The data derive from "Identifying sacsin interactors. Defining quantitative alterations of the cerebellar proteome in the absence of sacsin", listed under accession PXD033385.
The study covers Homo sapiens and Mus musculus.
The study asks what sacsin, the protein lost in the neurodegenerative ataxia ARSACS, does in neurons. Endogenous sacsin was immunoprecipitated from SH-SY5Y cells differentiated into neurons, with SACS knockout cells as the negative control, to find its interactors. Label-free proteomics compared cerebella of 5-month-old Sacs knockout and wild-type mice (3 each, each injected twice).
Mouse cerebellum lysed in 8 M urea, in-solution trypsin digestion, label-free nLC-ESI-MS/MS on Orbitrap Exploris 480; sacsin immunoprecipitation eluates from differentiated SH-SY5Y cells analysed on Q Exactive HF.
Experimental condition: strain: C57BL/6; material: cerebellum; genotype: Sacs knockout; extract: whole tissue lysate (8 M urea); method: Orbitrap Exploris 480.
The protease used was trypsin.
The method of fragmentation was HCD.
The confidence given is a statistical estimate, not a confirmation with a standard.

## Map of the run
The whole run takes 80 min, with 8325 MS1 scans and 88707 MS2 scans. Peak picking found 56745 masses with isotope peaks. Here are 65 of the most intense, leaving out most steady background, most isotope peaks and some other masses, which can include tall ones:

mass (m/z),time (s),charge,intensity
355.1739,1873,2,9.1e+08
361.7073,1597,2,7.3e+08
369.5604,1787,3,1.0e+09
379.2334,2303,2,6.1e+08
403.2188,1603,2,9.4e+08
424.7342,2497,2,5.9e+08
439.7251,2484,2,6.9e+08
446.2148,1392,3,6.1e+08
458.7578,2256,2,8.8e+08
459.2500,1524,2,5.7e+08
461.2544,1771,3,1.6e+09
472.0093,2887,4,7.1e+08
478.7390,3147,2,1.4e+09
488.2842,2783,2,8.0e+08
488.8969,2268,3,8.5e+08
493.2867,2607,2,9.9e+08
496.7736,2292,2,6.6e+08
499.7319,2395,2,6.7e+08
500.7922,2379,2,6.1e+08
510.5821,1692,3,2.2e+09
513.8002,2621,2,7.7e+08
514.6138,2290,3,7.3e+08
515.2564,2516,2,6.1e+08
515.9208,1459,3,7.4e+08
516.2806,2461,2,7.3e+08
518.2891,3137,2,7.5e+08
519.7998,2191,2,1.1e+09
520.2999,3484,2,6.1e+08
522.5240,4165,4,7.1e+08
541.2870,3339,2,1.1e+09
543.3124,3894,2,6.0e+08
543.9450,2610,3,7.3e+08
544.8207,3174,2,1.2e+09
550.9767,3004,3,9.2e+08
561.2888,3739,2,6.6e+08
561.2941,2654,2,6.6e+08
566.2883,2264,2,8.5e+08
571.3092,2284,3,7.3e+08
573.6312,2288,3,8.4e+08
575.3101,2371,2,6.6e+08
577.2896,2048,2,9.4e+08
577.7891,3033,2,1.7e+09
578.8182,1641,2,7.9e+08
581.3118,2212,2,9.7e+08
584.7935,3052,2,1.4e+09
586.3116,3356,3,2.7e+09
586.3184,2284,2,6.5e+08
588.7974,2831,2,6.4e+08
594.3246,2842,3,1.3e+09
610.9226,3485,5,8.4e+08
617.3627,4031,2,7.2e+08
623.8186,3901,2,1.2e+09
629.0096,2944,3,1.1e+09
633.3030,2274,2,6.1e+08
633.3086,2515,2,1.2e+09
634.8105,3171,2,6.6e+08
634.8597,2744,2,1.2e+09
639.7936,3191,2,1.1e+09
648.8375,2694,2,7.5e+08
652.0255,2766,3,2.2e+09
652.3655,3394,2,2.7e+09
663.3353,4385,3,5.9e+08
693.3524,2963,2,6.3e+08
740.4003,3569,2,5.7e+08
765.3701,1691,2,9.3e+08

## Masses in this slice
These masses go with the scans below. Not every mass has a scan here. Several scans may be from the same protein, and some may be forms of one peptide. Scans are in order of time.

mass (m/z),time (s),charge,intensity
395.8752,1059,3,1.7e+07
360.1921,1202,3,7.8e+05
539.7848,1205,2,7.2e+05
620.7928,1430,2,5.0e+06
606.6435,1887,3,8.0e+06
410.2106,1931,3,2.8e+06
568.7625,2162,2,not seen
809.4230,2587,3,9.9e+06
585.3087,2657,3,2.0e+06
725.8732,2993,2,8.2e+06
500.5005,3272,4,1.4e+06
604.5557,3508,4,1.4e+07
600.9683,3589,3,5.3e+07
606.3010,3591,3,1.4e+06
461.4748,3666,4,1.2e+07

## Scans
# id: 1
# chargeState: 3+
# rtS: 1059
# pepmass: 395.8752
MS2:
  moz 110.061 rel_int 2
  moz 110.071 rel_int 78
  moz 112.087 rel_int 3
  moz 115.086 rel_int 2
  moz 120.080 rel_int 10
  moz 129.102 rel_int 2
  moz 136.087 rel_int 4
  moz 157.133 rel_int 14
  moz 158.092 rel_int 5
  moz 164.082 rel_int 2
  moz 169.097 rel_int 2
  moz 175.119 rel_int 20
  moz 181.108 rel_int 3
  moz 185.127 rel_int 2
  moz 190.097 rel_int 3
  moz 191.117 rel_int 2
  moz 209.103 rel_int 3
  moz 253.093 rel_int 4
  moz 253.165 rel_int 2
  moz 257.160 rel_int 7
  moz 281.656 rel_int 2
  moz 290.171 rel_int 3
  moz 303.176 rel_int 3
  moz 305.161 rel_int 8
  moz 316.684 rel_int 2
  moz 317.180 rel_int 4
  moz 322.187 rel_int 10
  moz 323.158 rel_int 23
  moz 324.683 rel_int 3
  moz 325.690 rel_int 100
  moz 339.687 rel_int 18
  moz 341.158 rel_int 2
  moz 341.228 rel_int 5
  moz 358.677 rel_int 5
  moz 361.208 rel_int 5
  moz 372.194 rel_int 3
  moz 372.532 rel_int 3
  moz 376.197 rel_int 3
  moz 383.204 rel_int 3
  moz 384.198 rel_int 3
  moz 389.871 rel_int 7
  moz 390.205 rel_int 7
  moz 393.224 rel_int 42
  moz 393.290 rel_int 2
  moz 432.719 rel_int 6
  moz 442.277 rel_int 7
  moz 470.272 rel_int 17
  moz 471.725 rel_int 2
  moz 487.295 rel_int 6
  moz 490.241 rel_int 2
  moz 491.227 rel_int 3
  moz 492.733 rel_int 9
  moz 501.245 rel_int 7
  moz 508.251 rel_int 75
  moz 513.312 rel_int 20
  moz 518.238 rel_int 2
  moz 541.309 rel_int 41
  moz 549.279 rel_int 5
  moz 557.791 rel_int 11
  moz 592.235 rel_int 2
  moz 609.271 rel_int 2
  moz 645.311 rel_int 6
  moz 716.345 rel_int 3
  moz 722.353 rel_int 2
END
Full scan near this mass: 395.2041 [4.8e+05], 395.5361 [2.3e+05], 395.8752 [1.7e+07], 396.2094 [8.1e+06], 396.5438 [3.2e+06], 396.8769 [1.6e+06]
Identified fragments: 110.071 imm. H; 112.087 imm. R-NH3; 120.080 imm. F; 157.133 a2; 158.092 y1-NH3; 175.119 y1; 181.108 internal AH-CO; 185.127 b2; 209.103 internal AH; 253.093 internal HD; 305.161 y2-NH3; 322.187 y2; 323.158 y5²⁺; 339.687 b6²⁺; 341.228 b3; 358.677 y6²⁺; 372.194 y9³⁺; 372.532 y9³⁺ 13C; 376.197 y3-NH3; 389.871 precursor-H2O³⁺; 390.205 precursor-H2O³⁺ 13C; 393.224 y3; 432.719 b8²⁺; 442.277 a4; 470.272 b4; 490.241 y4-H2O; 491.227 y4-NH3; 492.733 y8-NH3²⁺; 501.245 y8²⁺; 508.251 y4; 513.312 a5; 541.309 b5; 549.279 y9-NH3²⁺; 557.791 y9²⁺; 645.311 y5; 716.345 y6
Likeliest peptide: ALREAHDAFR, 0.99

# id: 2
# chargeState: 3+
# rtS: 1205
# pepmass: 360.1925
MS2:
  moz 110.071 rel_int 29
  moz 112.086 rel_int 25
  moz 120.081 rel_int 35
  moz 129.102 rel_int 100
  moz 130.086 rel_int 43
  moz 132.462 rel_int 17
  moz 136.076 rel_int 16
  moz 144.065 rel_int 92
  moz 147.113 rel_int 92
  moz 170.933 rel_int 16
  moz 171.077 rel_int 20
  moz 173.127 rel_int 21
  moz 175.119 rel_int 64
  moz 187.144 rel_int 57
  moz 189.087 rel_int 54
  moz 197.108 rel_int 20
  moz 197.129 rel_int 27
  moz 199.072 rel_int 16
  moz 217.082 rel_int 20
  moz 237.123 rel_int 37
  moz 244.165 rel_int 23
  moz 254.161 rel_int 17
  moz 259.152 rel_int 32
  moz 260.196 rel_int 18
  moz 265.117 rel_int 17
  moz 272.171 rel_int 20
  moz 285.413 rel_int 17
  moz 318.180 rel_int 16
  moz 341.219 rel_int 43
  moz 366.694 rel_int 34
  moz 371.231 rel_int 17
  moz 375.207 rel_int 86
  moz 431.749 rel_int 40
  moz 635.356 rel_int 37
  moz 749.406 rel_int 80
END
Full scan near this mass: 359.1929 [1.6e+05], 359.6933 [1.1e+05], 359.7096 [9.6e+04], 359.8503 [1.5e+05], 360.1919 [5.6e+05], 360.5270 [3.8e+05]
Identified fragments: 112.086 imm. R-NH3; 120.081 imm. F; 129.102 y1-H2O; 130.086 y1-NH3; 147.113 y1; 189.087 a2; 199.072 b2-H2O; 217.082 b2; 366.694 y6-NH3²⁺; 375.207 y6²⁺; 431.749 y7²⁺; 635.356 y5; 749.406 y6
Likeliest peptide: DTINGRFQK, 0.99

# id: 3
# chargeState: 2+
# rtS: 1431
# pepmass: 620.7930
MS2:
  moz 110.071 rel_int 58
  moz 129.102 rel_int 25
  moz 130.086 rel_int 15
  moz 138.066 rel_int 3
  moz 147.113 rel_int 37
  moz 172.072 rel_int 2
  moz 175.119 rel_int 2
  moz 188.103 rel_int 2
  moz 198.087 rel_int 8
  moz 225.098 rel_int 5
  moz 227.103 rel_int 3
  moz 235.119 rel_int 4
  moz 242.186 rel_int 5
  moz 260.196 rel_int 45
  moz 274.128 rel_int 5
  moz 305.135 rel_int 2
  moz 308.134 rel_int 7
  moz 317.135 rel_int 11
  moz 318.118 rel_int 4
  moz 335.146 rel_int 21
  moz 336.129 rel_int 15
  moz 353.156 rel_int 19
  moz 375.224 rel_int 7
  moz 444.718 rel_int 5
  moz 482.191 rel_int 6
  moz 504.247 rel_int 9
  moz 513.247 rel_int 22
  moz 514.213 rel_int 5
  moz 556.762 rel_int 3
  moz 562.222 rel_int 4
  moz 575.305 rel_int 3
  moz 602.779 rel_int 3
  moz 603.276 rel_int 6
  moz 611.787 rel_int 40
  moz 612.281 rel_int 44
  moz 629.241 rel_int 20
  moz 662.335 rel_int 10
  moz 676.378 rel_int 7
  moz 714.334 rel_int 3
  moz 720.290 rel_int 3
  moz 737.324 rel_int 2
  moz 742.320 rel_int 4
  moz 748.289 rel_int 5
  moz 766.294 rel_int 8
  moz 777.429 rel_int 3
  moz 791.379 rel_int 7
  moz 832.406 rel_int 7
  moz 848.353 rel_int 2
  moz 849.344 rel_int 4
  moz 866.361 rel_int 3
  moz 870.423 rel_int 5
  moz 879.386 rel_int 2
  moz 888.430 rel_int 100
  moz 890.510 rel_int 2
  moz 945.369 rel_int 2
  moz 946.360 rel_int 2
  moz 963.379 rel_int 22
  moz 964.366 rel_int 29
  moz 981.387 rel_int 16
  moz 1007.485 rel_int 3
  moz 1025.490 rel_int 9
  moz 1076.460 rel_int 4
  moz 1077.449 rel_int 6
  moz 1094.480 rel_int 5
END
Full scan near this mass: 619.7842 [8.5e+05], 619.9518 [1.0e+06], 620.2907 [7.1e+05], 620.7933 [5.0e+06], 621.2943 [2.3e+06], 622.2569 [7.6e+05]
Identified fragments: 110.071 imm. H; 129.102 y1-H2O; 130.086 y1-NH3; 147.113 y1; 188.103 a2; 198.087 b2-H2O; 225.098 internal SH; 227.103 internal PE; 235.119 internal HP; 242.186 y2-H2O; 260.196 y2; 335.146 b3-H2O; 336.129 b3-NH3; 353.156 b3; 375.224 y3; 444.718 y8²⁺; 482.191 b9-H2O²⁺; 504.247 y9-H2O²⁺; 513.247 y9²⁺; 514.213 internal PESAE; 556.762 y10²⁺; 562.222 b5-NH3; 575.305 y5; 611.787 precursor-H2O²⁺; 612.281 precursor-NH3²⁺; 629.241 internal PESAED; 662.335 y6; 720.290 b7-NH3; 737.324 b7; 791.379 y7; 848.353 b8-H2O; 849.344 b8-NH3; 866.361 b8; 870.423 y8-H2O; 888.430 y8; 963.379 b9-H2O; 964.366 b9-NH3; 981.387 b9; 1007.485 y9-H2O; 1025.490 y9; 1076.460 b10-H2O; 1077.449 b10-NH3; 1094.480 b10
Likeliest peptide: QSHPESAEDLK, 0.99

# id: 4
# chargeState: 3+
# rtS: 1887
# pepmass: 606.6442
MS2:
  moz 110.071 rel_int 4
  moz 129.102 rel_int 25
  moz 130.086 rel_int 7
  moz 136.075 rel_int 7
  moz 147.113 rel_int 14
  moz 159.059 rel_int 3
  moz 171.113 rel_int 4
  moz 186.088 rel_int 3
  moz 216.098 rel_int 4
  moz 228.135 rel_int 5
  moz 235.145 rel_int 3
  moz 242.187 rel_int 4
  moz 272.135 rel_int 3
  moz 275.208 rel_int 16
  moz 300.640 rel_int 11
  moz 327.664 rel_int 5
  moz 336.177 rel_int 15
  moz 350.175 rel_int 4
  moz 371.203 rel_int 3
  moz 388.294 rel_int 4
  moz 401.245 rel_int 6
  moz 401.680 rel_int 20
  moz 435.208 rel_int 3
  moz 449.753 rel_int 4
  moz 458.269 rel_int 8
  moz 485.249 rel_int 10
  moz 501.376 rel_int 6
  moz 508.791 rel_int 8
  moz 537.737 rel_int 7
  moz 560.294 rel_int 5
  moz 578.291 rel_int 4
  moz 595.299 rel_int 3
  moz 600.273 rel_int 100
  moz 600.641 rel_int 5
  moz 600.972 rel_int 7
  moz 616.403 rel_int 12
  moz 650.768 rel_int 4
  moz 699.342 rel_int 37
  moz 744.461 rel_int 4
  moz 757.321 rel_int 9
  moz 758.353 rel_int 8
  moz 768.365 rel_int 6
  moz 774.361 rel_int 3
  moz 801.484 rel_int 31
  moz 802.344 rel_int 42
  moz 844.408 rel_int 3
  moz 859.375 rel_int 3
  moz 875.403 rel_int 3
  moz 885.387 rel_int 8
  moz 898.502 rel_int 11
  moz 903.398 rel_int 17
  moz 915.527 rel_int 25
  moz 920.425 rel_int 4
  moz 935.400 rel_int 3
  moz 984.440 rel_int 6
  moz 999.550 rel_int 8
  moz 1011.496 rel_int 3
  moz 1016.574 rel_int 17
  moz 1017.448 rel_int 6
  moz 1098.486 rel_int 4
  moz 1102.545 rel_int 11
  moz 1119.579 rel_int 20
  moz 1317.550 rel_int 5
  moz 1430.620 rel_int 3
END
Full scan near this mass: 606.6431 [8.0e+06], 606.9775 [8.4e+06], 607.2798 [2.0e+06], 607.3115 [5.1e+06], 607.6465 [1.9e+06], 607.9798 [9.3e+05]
Identified fragments: 129.102 y1-H2O; 130.086 y1-NH3; 147.113 y1; 186.088 internal GQ; 216.098 internal TN; 242.187 internal IK; 272.135 b2; 275.208 y2; 300.640 b5²⁺; 350.175 b6²⁺; 371.203 b3; 388.294 y3; 401.245 y7²⁺; 401.680 b7²⁺; 449.753 y8-NH3²⁺; 458.269 y8²⁺; 485.249 b4; 501.376 y4; 508.791 y9²⁺; 537.737 b10²⁺; 560.294 y10²⁺; 600.273 b5; 600.641 precursor-H2O³⁺; 600.972 precursor-NH3³⁺; 616.403 y5; 650.768 b12-NH3²⁺; 699.342 b6; 744.461 y6; 774.361 a7; 801.484 y7; 802.344 b7; 875.403 a8; 885.387 b8-H2O; 898.502 y8-NH3; 903.398 b8; 915.527 y8; 999.550 y9-NH3; 1016.574 y9; 1017.448 b9; 1119.579 y10; 1317.550 b12; 1430.620 b13
Likeliest peptide: DRVNDVCTNGQDLIKK, 0.98

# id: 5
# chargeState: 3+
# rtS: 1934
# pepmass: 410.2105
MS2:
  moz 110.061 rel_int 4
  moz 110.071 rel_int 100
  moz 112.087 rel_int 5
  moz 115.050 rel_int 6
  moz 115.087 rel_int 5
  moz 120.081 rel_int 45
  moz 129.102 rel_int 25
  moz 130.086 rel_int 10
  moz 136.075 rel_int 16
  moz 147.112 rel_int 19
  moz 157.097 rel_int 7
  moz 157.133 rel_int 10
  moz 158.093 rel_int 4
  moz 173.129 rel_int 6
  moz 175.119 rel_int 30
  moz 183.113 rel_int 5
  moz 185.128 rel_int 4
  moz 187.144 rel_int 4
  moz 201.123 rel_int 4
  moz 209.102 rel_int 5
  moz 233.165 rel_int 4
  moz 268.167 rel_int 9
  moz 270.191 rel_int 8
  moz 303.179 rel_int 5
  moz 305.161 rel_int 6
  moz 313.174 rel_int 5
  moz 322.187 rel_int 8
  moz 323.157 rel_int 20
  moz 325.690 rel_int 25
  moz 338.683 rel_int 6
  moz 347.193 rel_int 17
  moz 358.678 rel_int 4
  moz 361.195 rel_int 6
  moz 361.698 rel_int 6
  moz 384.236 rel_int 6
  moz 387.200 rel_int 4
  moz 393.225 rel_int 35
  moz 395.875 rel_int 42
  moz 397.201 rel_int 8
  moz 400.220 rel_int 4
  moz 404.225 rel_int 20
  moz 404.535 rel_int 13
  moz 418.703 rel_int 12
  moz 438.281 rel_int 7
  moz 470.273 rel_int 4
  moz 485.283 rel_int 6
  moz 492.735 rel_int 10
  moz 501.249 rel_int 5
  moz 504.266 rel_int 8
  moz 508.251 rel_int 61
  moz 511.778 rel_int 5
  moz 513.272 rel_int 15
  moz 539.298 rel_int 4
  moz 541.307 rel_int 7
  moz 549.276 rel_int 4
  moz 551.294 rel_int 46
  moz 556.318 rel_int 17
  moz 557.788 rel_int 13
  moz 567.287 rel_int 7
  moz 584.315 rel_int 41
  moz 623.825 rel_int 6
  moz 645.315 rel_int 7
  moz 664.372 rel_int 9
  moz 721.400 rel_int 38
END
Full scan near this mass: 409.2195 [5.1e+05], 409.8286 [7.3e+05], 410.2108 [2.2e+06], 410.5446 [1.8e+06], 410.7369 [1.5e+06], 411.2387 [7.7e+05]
Compared with scan 1, this peptide measures about 43.01 Da heavier. Shared peaks include that scan's y2, y3, y4, y5, y5²⁺, y6²⁺, y8²⁺ and y9²⁺. Shifted by that mass, divided by the ion's charge: scan 1's b3 to 384.236, b4 to 513.272, b5 to 584.315, b6²⁺ to 361.195.
Identified fragments: 110.071 imm. H; 112.087 imm. R-NH3; 115.050 b1; 120.081 imm. F; 158.093 y1-NH3; 175.119 y1; 209.102 internal AH; 270.191 internal LR; 305.161 y2-NH3; 322.187 y2; 323.157 y5²⁺; 358.678 y6²⁺; 361.195 b6²⁺; 384.236 b3; 393.225 y3; 404.535 precursor-NH3³⁺; 418.703 b7²⁺; 470.273 internal LREA; 485.283 a4; 492.735 y8-NH3²⁺; 501.249 y8²⁺; 508.251 y4; 513.272 b4; 549.276 y9-NH3²⁺; 556.318 a5; 557.788 y9²⁺; 567.287 b5-NH3; 584.315 b5; 645.315 y5
Likeliest peptide: [Carbamyl]-ALREAHDAFR, 0.85 / something else, 0.15

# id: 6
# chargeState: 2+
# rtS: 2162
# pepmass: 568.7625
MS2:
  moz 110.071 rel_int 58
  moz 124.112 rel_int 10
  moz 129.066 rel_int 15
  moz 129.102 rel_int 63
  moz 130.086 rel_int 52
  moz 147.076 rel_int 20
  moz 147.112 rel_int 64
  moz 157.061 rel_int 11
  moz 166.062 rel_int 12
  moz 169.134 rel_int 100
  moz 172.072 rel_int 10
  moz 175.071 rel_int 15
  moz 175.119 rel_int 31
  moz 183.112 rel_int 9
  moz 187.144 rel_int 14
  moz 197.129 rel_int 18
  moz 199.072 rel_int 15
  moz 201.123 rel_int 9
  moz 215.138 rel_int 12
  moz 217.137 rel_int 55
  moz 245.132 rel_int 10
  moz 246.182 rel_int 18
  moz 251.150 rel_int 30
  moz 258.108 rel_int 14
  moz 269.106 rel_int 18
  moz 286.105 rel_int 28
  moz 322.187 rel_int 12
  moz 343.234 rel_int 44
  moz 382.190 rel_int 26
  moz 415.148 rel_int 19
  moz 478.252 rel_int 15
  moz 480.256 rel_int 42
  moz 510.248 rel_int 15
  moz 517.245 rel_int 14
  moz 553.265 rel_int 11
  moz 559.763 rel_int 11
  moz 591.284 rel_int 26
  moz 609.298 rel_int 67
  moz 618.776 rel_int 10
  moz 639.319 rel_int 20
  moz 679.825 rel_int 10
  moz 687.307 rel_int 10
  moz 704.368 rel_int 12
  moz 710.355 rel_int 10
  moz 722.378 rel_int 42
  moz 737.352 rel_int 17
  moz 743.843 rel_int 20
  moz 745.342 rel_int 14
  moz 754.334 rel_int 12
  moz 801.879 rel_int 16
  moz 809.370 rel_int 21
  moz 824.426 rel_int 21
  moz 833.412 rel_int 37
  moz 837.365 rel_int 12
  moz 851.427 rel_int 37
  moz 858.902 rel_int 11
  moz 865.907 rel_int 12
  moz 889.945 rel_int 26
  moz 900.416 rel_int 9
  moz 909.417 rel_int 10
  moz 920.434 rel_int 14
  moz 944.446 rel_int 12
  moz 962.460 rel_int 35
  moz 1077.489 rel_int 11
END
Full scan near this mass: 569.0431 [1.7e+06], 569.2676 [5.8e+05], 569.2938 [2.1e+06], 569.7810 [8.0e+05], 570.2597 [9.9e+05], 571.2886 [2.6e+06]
Identified fragments: 147.076 a2; 157.061 b2-H2O; 175.071 b2; 175.119 y1; 258.108 a3; 286.105 b3; 322.187 y2; 415.148 b4; 480.256 y4; 559.763 precursor-H2O²⁺; 591.284 y5-H2O; 609.298 y5; 704.368 y6-H2O; 722.378 y6; 833.412 y7-H2O; 851.427 y7; 944.446 y8-H2O; 962.460 y8
Likeliest peptide: SSE[Dehydrated]EIESAFR, 0.60 / SSEE[Dehydrated]IESAFR, 0.30

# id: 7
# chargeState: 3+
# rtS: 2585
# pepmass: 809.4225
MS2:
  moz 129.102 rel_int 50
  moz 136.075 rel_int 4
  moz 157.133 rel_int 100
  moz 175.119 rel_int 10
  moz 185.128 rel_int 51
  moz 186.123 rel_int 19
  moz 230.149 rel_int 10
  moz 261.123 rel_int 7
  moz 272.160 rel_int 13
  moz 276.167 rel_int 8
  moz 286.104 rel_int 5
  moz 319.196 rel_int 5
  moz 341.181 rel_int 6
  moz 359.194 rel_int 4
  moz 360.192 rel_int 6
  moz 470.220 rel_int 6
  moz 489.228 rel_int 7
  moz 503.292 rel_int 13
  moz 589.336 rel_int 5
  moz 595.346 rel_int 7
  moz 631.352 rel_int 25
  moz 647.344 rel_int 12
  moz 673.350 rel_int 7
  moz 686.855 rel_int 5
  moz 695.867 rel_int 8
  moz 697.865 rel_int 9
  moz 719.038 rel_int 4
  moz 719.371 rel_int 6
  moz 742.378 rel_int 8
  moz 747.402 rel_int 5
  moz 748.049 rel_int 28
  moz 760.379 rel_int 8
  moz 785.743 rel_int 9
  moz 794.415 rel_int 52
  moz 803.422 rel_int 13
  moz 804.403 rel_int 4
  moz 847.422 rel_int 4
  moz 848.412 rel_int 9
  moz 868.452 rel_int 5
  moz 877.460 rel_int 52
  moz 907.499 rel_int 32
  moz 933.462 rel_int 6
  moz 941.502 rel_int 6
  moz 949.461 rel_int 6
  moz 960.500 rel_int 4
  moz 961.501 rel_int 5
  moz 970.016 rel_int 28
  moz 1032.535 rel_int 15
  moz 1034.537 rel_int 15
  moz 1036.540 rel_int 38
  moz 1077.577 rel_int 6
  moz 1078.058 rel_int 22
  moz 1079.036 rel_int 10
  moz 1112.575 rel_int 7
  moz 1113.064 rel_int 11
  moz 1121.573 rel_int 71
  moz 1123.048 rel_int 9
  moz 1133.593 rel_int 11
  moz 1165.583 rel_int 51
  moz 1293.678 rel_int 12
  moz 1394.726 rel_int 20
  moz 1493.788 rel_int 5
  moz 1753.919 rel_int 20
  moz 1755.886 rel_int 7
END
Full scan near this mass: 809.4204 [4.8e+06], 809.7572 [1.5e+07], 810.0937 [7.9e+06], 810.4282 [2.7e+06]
Identified fragments: 136.075 imm. Y; 157.133 a2; 175.119 y1; 185.128 b2; 186.123 y3-H2O²⁺; 230.149 internal TK; 261.123 internal PY; 272.160 b3; 276.167 y2; 341.181 b4-H2O; 359.194 b4; 360.192 internal PYV; 470.220 b5-H2O; 503.292 y4; 589.336 internal PYVTK; 631.352 y5; 647.344 y10²⁺; 673.350 b7; 686.855 b13-H2O²⁺; 695.867 b13²⁺; 697.865 y11²⁺; 719.038 y18³⁺; 719.371 y18³⁺ 13C; 747.402 y12²⁺; 748.049 y19³⁺; 760.379 b14²⁺; 785.743 y20³⁺; 794.415 y6; 803.422 precursor-H2O³⁺; 868.452 y14-H2O²⁺; 877.460 y14²⁺; 907.499 y7; 933.462 b9; 941.502 y15²⁺; 961.501 y16-NH3²⁺; 970.016 y16²⁺; 1032.535 b10; 1034.537 y17²⁺; 1036.540 y8; 1078.058 y18²⁺; 1112.575 y19-H2O²⁺; 1113.064 y19-NH3²⁺; 1121.573 y19²⁺; 1133.593 b11; 1165.583 y9; 1293.678 y10; 1394.726 y11; 1493.788 y12; 1753.919 y14
Likeliest peptide: ALSSEGKPYVTKEELYQNLTR, 0.99

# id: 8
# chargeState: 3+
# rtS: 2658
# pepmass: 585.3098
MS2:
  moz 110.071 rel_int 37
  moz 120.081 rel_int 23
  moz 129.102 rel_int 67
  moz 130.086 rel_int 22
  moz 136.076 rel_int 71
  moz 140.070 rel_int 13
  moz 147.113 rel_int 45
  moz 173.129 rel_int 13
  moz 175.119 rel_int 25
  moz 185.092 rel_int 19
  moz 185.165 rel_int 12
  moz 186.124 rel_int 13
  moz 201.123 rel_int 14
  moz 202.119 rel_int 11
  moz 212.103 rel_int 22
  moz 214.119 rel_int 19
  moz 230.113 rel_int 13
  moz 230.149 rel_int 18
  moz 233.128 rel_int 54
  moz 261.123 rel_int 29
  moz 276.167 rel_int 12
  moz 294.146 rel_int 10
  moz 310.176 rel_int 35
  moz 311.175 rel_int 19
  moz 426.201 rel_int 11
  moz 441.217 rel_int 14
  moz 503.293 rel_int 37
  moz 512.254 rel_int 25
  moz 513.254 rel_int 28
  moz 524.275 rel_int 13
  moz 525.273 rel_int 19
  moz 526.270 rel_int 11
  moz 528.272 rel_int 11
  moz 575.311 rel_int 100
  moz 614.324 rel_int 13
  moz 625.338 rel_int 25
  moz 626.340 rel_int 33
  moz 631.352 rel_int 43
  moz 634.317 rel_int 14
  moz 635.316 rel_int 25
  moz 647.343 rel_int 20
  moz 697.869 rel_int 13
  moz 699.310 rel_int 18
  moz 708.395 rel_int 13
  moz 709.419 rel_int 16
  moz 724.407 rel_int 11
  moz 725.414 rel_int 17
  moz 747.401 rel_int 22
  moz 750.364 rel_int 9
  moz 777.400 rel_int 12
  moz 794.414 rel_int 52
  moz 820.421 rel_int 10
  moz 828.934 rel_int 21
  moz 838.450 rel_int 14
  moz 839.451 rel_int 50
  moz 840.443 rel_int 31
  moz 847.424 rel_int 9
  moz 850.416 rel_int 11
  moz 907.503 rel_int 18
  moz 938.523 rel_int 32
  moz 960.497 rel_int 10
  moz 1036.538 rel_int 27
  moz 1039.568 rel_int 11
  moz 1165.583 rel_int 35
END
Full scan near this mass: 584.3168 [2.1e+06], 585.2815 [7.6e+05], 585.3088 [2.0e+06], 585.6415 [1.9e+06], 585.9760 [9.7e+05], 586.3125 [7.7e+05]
Relative to scan 7, this peptide measures about 672.34 Da lighter. Shared peaks include that scan's y5, y6, y7, y8, y9, y10²⁺, y11²⁺ and y12²⁺. Shifted by that mass: scan 7's b9 to 261.123 (b2 here).
Identified fragments: 136.076 imm. Y; 175.119 y1; 186.124 y3-H2O²⁺; 233.128 a2; 261.123 b2; 276.167 y2; 503.293 y4; 614.324 y5-NH3; 631.352 y5; 647.343 y10²⁺; 697.869 y11²⁺; 747.401 y12²⁺; 794.414 y6; 820.421 y13-NH3²⁺; 828.934 y13²⁺; 847.424 b7; 907.503 y7; 960.497 b8; 1036.538 y8; 1165.583 y9
Likeliest peptide: PYVTKEELYQNLTR, 0.99

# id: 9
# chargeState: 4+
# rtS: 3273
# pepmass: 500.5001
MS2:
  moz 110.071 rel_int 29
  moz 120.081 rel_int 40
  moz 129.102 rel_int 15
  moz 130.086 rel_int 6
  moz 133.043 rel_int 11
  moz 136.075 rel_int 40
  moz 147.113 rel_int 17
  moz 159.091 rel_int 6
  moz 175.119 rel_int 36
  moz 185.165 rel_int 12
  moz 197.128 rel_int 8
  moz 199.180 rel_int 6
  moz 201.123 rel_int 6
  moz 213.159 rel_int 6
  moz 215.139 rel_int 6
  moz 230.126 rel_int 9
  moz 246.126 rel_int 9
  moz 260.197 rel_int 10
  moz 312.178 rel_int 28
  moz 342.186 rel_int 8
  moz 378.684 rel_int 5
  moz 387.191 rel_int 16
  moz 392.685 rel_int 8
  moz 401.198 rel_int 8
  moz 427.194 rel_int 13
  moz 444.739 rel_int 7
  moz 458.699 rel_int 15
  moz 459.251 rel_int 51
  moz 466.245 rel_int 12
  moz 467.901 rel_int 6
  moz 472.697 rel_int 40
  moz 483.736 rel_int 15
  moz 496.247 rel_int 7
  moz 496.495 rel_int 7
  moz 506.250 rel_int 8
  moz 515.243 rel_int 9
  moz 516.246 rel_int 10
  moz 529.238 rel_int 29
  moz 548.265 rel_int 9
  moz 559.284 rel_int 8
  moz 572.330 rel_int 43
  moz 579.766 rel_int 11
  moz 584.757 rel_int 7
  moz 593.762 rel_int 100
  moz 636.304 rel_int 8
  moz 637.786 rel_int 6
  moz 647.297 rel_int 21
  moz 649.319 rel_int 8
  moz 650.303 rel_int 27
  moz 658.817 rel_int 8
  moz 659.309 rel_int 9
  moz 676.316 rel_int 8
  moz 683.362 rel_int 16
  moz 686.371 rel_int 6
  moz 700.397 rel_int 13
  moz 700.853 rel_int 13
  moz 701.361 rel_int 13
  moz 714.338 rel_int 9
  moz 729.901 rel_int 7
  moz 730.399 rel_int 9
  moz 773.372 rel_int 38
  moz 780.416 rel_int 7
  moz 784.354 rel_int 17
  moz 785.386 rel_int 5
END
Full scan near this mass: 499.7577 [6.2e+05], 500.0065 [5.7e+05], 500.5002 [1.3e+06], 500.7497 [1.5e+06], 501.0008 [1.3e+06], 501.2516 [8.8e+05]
Identified fragments: 110.071 imm. H; 120.081 imm. F; 133.043 imm. C(cam); 175.119 y1; 230.126 y3²⁺; 312.178 y2; 342.186 y5-NH3²⁺; 392.685 b6²⁺; 459.251 y3; 472.697 b7²⁺; 496.247 precursor-NH3⁴⁺; 496.495 precursor-NH3⁴⁺ 13C; 515.243 b4-NH3; 516.246 internal C[Carbamidomethyl]LEL; 529.238 b8²⁺; 572.330 y4; 584.757 b9-H2O²⁺; 593.762 b9²⁺; 647.297 b5; 650.303 b10²⁺; 683.362 y5-NH3; 700.397 y5; 714.338 b11²⁺; 784.354 b6
Likeliest peptide: RMMLDHC[Carbamidomethyl]LELQLFHR, 0.99

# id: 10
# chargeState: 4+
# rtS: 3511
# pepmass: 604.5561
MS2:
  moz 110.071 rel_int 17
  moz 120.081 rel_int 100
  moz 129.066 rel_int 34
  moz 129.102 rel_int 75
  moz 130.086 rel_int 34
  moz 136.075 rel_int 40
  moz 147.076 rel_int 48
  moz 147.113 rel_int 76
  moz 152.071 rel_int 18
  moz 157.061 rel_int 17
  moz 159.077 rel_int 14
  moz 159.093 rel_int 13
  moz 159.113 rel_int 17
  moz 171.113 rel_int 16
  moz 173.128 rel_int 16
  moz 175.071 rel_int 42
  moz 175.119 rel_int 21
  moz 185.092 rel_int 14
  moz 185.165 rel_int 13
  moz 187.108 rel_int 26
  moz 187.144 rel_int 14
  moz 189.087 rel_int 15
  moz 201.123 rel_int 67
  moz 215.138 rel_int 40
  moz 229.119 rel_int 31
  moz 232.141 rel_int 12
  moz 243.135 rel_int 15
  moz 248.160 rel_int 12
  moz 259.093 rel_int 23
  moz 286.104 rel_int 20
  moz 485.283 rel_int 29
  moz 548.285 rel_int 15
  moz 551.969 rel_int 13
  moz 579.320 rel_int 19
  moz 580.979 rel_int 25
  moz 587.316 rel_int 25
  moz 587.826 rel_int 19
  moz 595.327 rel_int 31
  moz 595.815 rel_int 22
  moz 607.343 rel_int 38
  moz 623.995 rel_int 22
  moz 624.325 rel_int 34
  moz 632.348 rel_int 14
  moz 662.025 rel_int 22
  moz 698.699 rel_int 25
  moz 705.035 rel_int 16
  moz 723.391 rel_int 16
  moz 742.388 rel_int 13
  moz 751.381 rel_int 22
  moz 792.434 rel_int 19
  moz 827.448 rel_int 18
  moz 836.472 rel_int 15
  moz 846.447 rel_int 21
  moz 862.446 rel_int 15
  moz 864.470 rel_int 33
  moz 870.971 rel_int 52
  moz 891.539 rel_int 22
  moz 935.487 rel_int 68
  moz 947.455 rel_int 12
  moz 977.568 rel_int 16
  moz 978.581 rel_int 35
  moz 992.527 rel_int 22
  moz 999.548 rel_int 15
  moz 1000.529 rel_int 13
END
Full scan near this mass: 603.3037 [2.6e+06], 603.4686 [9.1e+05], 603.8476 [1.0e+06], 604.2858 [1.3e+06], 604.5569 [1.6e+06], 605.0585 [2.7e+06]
Identified fragments: 120.081 imm. F; 129.102 y1-H2O; 130.086 y1-NH3; 136.075 imm. Y; 147.076 a2; 147.113 y1; 157.061 b2-H2O; 175.071 b2; 248.160 y2; 286.104 b3-H2O; 548.285 y10²⁺; 551.969 y15³⁺; 580.979 y16³⁺; 607.343 y5; 623.995 y17³⁺; 624.325 y17³⁺ 13C; 827.448 y15²⁺; 862.446 y16-NH3²⁺; 870.971 y16²⁺; 935.487 y17²⁺
Likeliest peptide: SSEEIESAFRALSSEGKPYVTK, 0.90

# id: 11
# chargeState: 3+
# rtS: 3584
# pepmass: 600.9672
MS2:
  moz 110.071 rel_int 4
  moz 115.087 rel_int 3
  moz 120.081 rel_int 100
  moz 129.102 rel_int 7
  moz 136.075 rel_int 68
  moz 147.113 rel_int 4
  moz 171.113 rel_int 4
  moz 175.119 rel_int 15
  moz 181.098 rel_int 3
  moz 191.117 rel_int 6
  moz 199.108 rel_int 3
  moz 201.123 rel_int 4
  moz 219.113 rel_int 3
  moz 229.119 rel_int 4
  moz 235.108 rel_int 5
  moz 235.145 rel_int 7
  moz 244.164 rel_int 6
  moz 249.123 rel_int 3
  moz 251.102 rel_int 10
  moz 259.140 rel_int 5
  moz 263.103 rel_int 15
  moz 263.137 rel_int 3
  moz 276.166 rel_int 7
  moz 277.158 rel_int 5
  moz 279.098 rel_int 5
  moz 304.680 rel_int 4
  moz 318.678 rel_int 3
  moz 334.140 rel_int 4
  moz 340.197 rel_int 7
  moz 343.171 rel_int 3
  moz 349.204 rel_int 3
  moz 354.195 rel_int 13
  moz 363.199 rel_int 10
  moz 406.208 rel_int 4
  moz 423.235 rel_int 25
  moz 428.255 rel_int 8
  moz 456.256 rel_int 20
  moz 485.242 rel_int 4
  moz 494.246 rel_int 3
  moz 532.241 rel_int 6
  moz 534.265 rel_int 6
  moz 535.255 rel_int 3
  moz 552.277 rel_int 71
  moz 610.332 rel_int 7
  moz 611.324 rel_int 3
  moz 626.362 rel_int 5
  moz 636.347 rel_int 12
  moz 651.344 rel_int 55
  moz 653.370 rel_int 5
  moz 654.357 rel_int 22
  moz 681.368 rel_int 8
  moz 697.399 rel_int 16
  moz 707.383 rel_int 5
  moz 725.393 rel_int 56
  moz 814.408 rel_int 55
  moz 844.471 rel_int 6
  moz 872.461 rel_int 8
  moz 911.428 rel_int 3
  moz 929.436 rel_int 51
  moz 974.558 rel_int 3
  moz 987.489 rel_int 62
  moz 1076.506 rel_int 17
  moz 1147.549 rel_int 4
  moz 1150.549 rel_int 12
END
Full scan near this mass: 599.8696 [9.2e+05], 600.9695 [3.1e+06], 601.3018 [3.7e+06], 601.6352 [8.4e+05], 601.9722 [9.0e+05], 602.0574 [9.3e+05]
Identified fragments: 120.081 imm. F; 136.075 imm. Y; 171.113 internal PT-CO; 175.119 y1; 181.098 internal PT-H2O; 191.117 internal AF-CO; 199.108 internal PT; 201.123 internal VE-CO; 219.113 internal AF; 229.119 internal VE; 235.108 internal FD-CO; 235.145 internal YV-CO; 249.123 internal FT; 251.102 internal DY-CO; 259.140 y2-NH3; 263.103 internal FD; 263.137 internal YV; 276.166 y2; 277.158 b5²⁺; 279.098 internal DY; 318.678 b6-H2O²⁺; 334.140 internal AFD; 343.171 b3; 354.195 b7-H2O²⁺; 363.199 b7²⁺; 406.208 y3-NH3; 423.235 y3; 456.256 b4; 485.242 b9-H2O²⁺; 494.246 b9²⁺; 532.241 internal PTAFD; 534.265 y4-H2O; 535.255 y4-NH3; 552.277 y4; 626.362 a6; 636.347 b6-H2O; 651.344 y5; 654.357 b6; 697.399 a7; 707.383 b7-H2O; 725.393 b7; 814.408 y6; 844.471 a8; 872.461 b8; 911.428 y7-H2O; 929.436 y7; 987.489 b9; 1076.506 y8; 1147.549 y9; 1150.549 b10
Likeliest peptide: GRELPTAFDYVEFTR, 0.99

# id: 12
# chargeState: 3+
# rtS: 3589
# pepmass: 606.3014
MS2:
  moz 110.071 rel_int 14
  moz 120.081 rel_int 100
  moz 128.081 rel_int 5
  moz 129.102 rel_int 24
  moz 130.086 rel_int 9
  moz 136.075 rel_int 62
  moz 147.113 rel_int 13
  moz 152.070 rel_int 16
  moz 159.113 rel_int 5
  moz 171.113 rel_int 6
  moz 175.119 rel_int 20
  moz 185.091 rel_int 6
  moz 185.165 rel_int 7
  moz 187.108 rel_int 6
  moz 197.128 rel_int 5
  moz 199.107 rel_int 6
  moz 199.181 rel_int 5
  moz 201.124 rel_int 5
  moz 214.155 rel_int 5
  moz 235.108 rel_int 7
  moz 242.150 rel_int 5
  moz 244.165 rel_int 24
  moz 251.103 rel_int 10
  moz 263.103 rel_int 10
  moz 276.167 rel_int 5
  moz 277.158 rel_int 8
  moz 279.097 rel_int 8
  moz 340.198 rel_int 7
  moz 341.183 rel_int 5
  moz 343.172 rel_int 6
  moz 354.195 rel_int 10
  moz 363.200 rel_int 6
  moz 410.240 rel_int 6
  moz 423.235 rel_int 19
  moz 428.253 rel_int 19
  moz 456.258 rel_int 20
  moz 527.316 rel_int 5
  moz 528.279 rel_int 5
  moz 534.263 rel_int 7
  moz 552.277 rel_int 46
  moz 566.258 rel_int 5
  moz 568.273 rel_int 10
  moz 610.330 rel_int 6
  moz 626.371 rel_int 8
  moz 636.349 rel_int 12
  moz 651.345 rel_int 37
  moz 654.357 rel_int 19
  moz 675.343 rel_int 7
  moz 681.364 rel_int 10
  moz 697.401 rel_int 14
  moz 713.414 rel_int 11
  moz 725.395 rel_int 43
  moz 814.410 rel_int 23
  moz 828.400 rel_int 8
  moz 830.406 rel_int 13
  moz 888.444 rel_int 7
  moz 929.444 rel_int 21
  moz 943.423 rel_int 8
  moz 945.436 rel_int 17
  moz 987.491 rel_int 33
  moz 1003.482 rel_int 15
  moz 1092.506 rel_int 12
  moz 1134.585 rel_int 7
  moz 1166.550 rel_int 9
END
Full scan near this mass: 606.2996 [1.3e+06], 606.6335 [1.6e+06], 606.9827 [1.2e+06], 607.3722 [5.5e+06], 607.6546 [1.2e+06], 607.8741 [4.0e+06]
Identified fragments: none made
Likeliest peptide: unidentified

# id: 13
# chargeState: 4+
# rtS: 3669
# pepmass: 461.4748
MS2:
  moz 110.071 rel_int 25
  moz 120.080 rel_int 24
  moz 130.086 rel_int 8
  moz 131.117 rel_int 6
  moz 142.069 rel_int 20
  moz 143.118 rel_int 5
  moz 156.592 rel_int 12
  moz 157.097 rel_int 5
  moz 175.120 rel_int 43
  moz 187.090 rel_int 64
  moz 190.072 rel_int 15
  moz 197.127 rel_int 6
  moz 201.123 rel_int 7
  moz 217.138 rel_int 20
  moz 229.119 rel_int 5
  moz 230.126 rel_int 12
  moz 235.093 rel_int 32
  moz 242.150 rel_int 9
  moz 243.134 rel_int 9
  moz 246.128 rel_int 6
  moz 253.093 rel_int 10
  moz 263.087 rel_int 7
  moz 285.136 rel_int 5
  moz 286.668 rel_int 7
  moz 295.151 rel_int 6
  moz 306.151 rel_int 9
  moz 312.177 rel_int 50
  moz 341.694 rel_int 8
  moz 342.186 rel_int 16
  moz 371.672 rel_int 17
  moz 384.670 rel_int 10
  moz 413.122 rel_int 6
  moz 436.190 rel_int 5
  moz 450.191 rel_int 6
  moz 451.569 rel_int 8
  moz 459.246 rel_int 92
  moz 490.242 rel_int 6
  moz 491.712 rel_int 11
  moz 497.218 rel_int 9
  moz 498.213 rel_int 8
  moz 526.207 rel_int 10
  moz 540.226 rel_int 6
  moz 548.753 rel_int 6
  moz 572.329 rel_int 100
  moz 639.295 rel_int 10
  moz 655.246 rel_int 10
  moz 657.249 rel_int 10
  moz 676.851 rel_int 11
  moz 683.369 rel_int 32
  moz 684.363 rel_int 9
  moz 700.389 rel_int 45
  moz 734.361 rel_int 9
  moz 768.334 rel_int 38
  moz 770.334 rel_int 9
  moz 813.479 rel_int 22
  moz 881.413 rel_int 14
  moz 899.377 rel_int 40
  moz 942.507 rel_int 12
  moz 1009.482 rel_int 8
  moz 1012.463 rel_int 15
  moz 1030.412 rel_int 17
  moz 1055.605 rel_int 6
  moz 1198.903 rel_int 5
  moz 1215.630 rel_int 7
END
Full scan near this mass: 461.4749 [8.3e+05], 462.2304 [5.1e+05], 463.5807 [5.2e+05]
Compared with scan 9, this peptide measures about 156.10 Da lighter. The peaks in common include scan 9's y1, y2, y3, y3²⁺, y4 and y5.
Identified fragments: 110.071 imm. H; 120.080 imm. F; 156.592 y2²⁺; 175.120 y1; 201.123 internal LD-CO; 229.119 internal LD; 230.126 y3²⁺; 235.093 a2; 242.150 internal LQ; 243.134 internal LE; 253.093 internal DH; 263.087 b2; 285.136 internal FH; 286.668 y4²⁺; 295.151 y2-NH3; 312.177 y2; 342.186 y5-NH3²⁺; 413.122 internal DHC[Carbamidomethyl]; 451.569 y10³⁺; 459.246 y3; 497.218 internal MLDH; 526.207 internal LDHC[Carbamidomethyl]; 540.226 internal HC[Carbamidomethyl]LE; 572.329 y4; 676.851 y10²⁺; 683.369 y5-NH3; 700.389 y5; 734.361 y11²⁺; 813.479 y6; 942.507 y7; 1030.412 b8; 1055.605 y8; 1215.630 y9
Likeliest peptide: MMLDHC[Carbamidomethyl]LELQLFHR, 0.99

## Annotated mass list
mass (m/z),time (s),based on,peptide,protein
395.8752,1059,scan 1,ALREAHDAFR,Sptan1
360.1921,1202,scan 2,DTINGRFQK,Sptan1
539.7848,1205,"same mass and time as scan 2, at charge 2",DTINGRFQK,Sptan1
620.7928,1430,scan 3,QSHPESAEDLK,Sptan1
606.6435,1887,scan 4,DRVNDVCTNGQDLIKK,Sptan1
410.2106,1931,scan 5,[Carbamyl]-ALREAHDAFR,Sptan1
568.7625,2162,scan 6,SSE[Dehydrated]EIESAFR (site uncertain),Sptan1
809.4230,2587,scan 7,ALSSEGKPYVTKEELYQNLTR,Sptan1
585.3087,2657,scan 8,PYVTKEELYQNLTR,Sptan1
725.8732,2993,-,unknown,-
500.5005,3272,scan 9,RMMLDHC[Carbamidomethyl]LELQLFHR,Sptan1
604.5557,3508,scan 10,SSEEIESAFRALSSEGKPYVTK,Sptan1
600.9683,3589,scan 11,GRELPTAFDYVEFTR,Sptan1
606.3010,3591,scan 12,unknown,-
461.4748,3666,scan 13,MMLDHC[Carbamidomethyl]LELQLFHR,Sptan1

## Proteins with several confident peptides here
- Scans 1, 2, 3, 4, 5, 6, 7, 8, 9, 10, 11 and 13: 11 peptides of Spectrin alpha chain, non-erythrocytic 1 (Sptan1, P16546). These scans cover residues 1301-1311, 1438-1452, 1740-1748, 1924-1939, 2128-2137, 2405-2435 and 2453-2467 of its 2472 residues.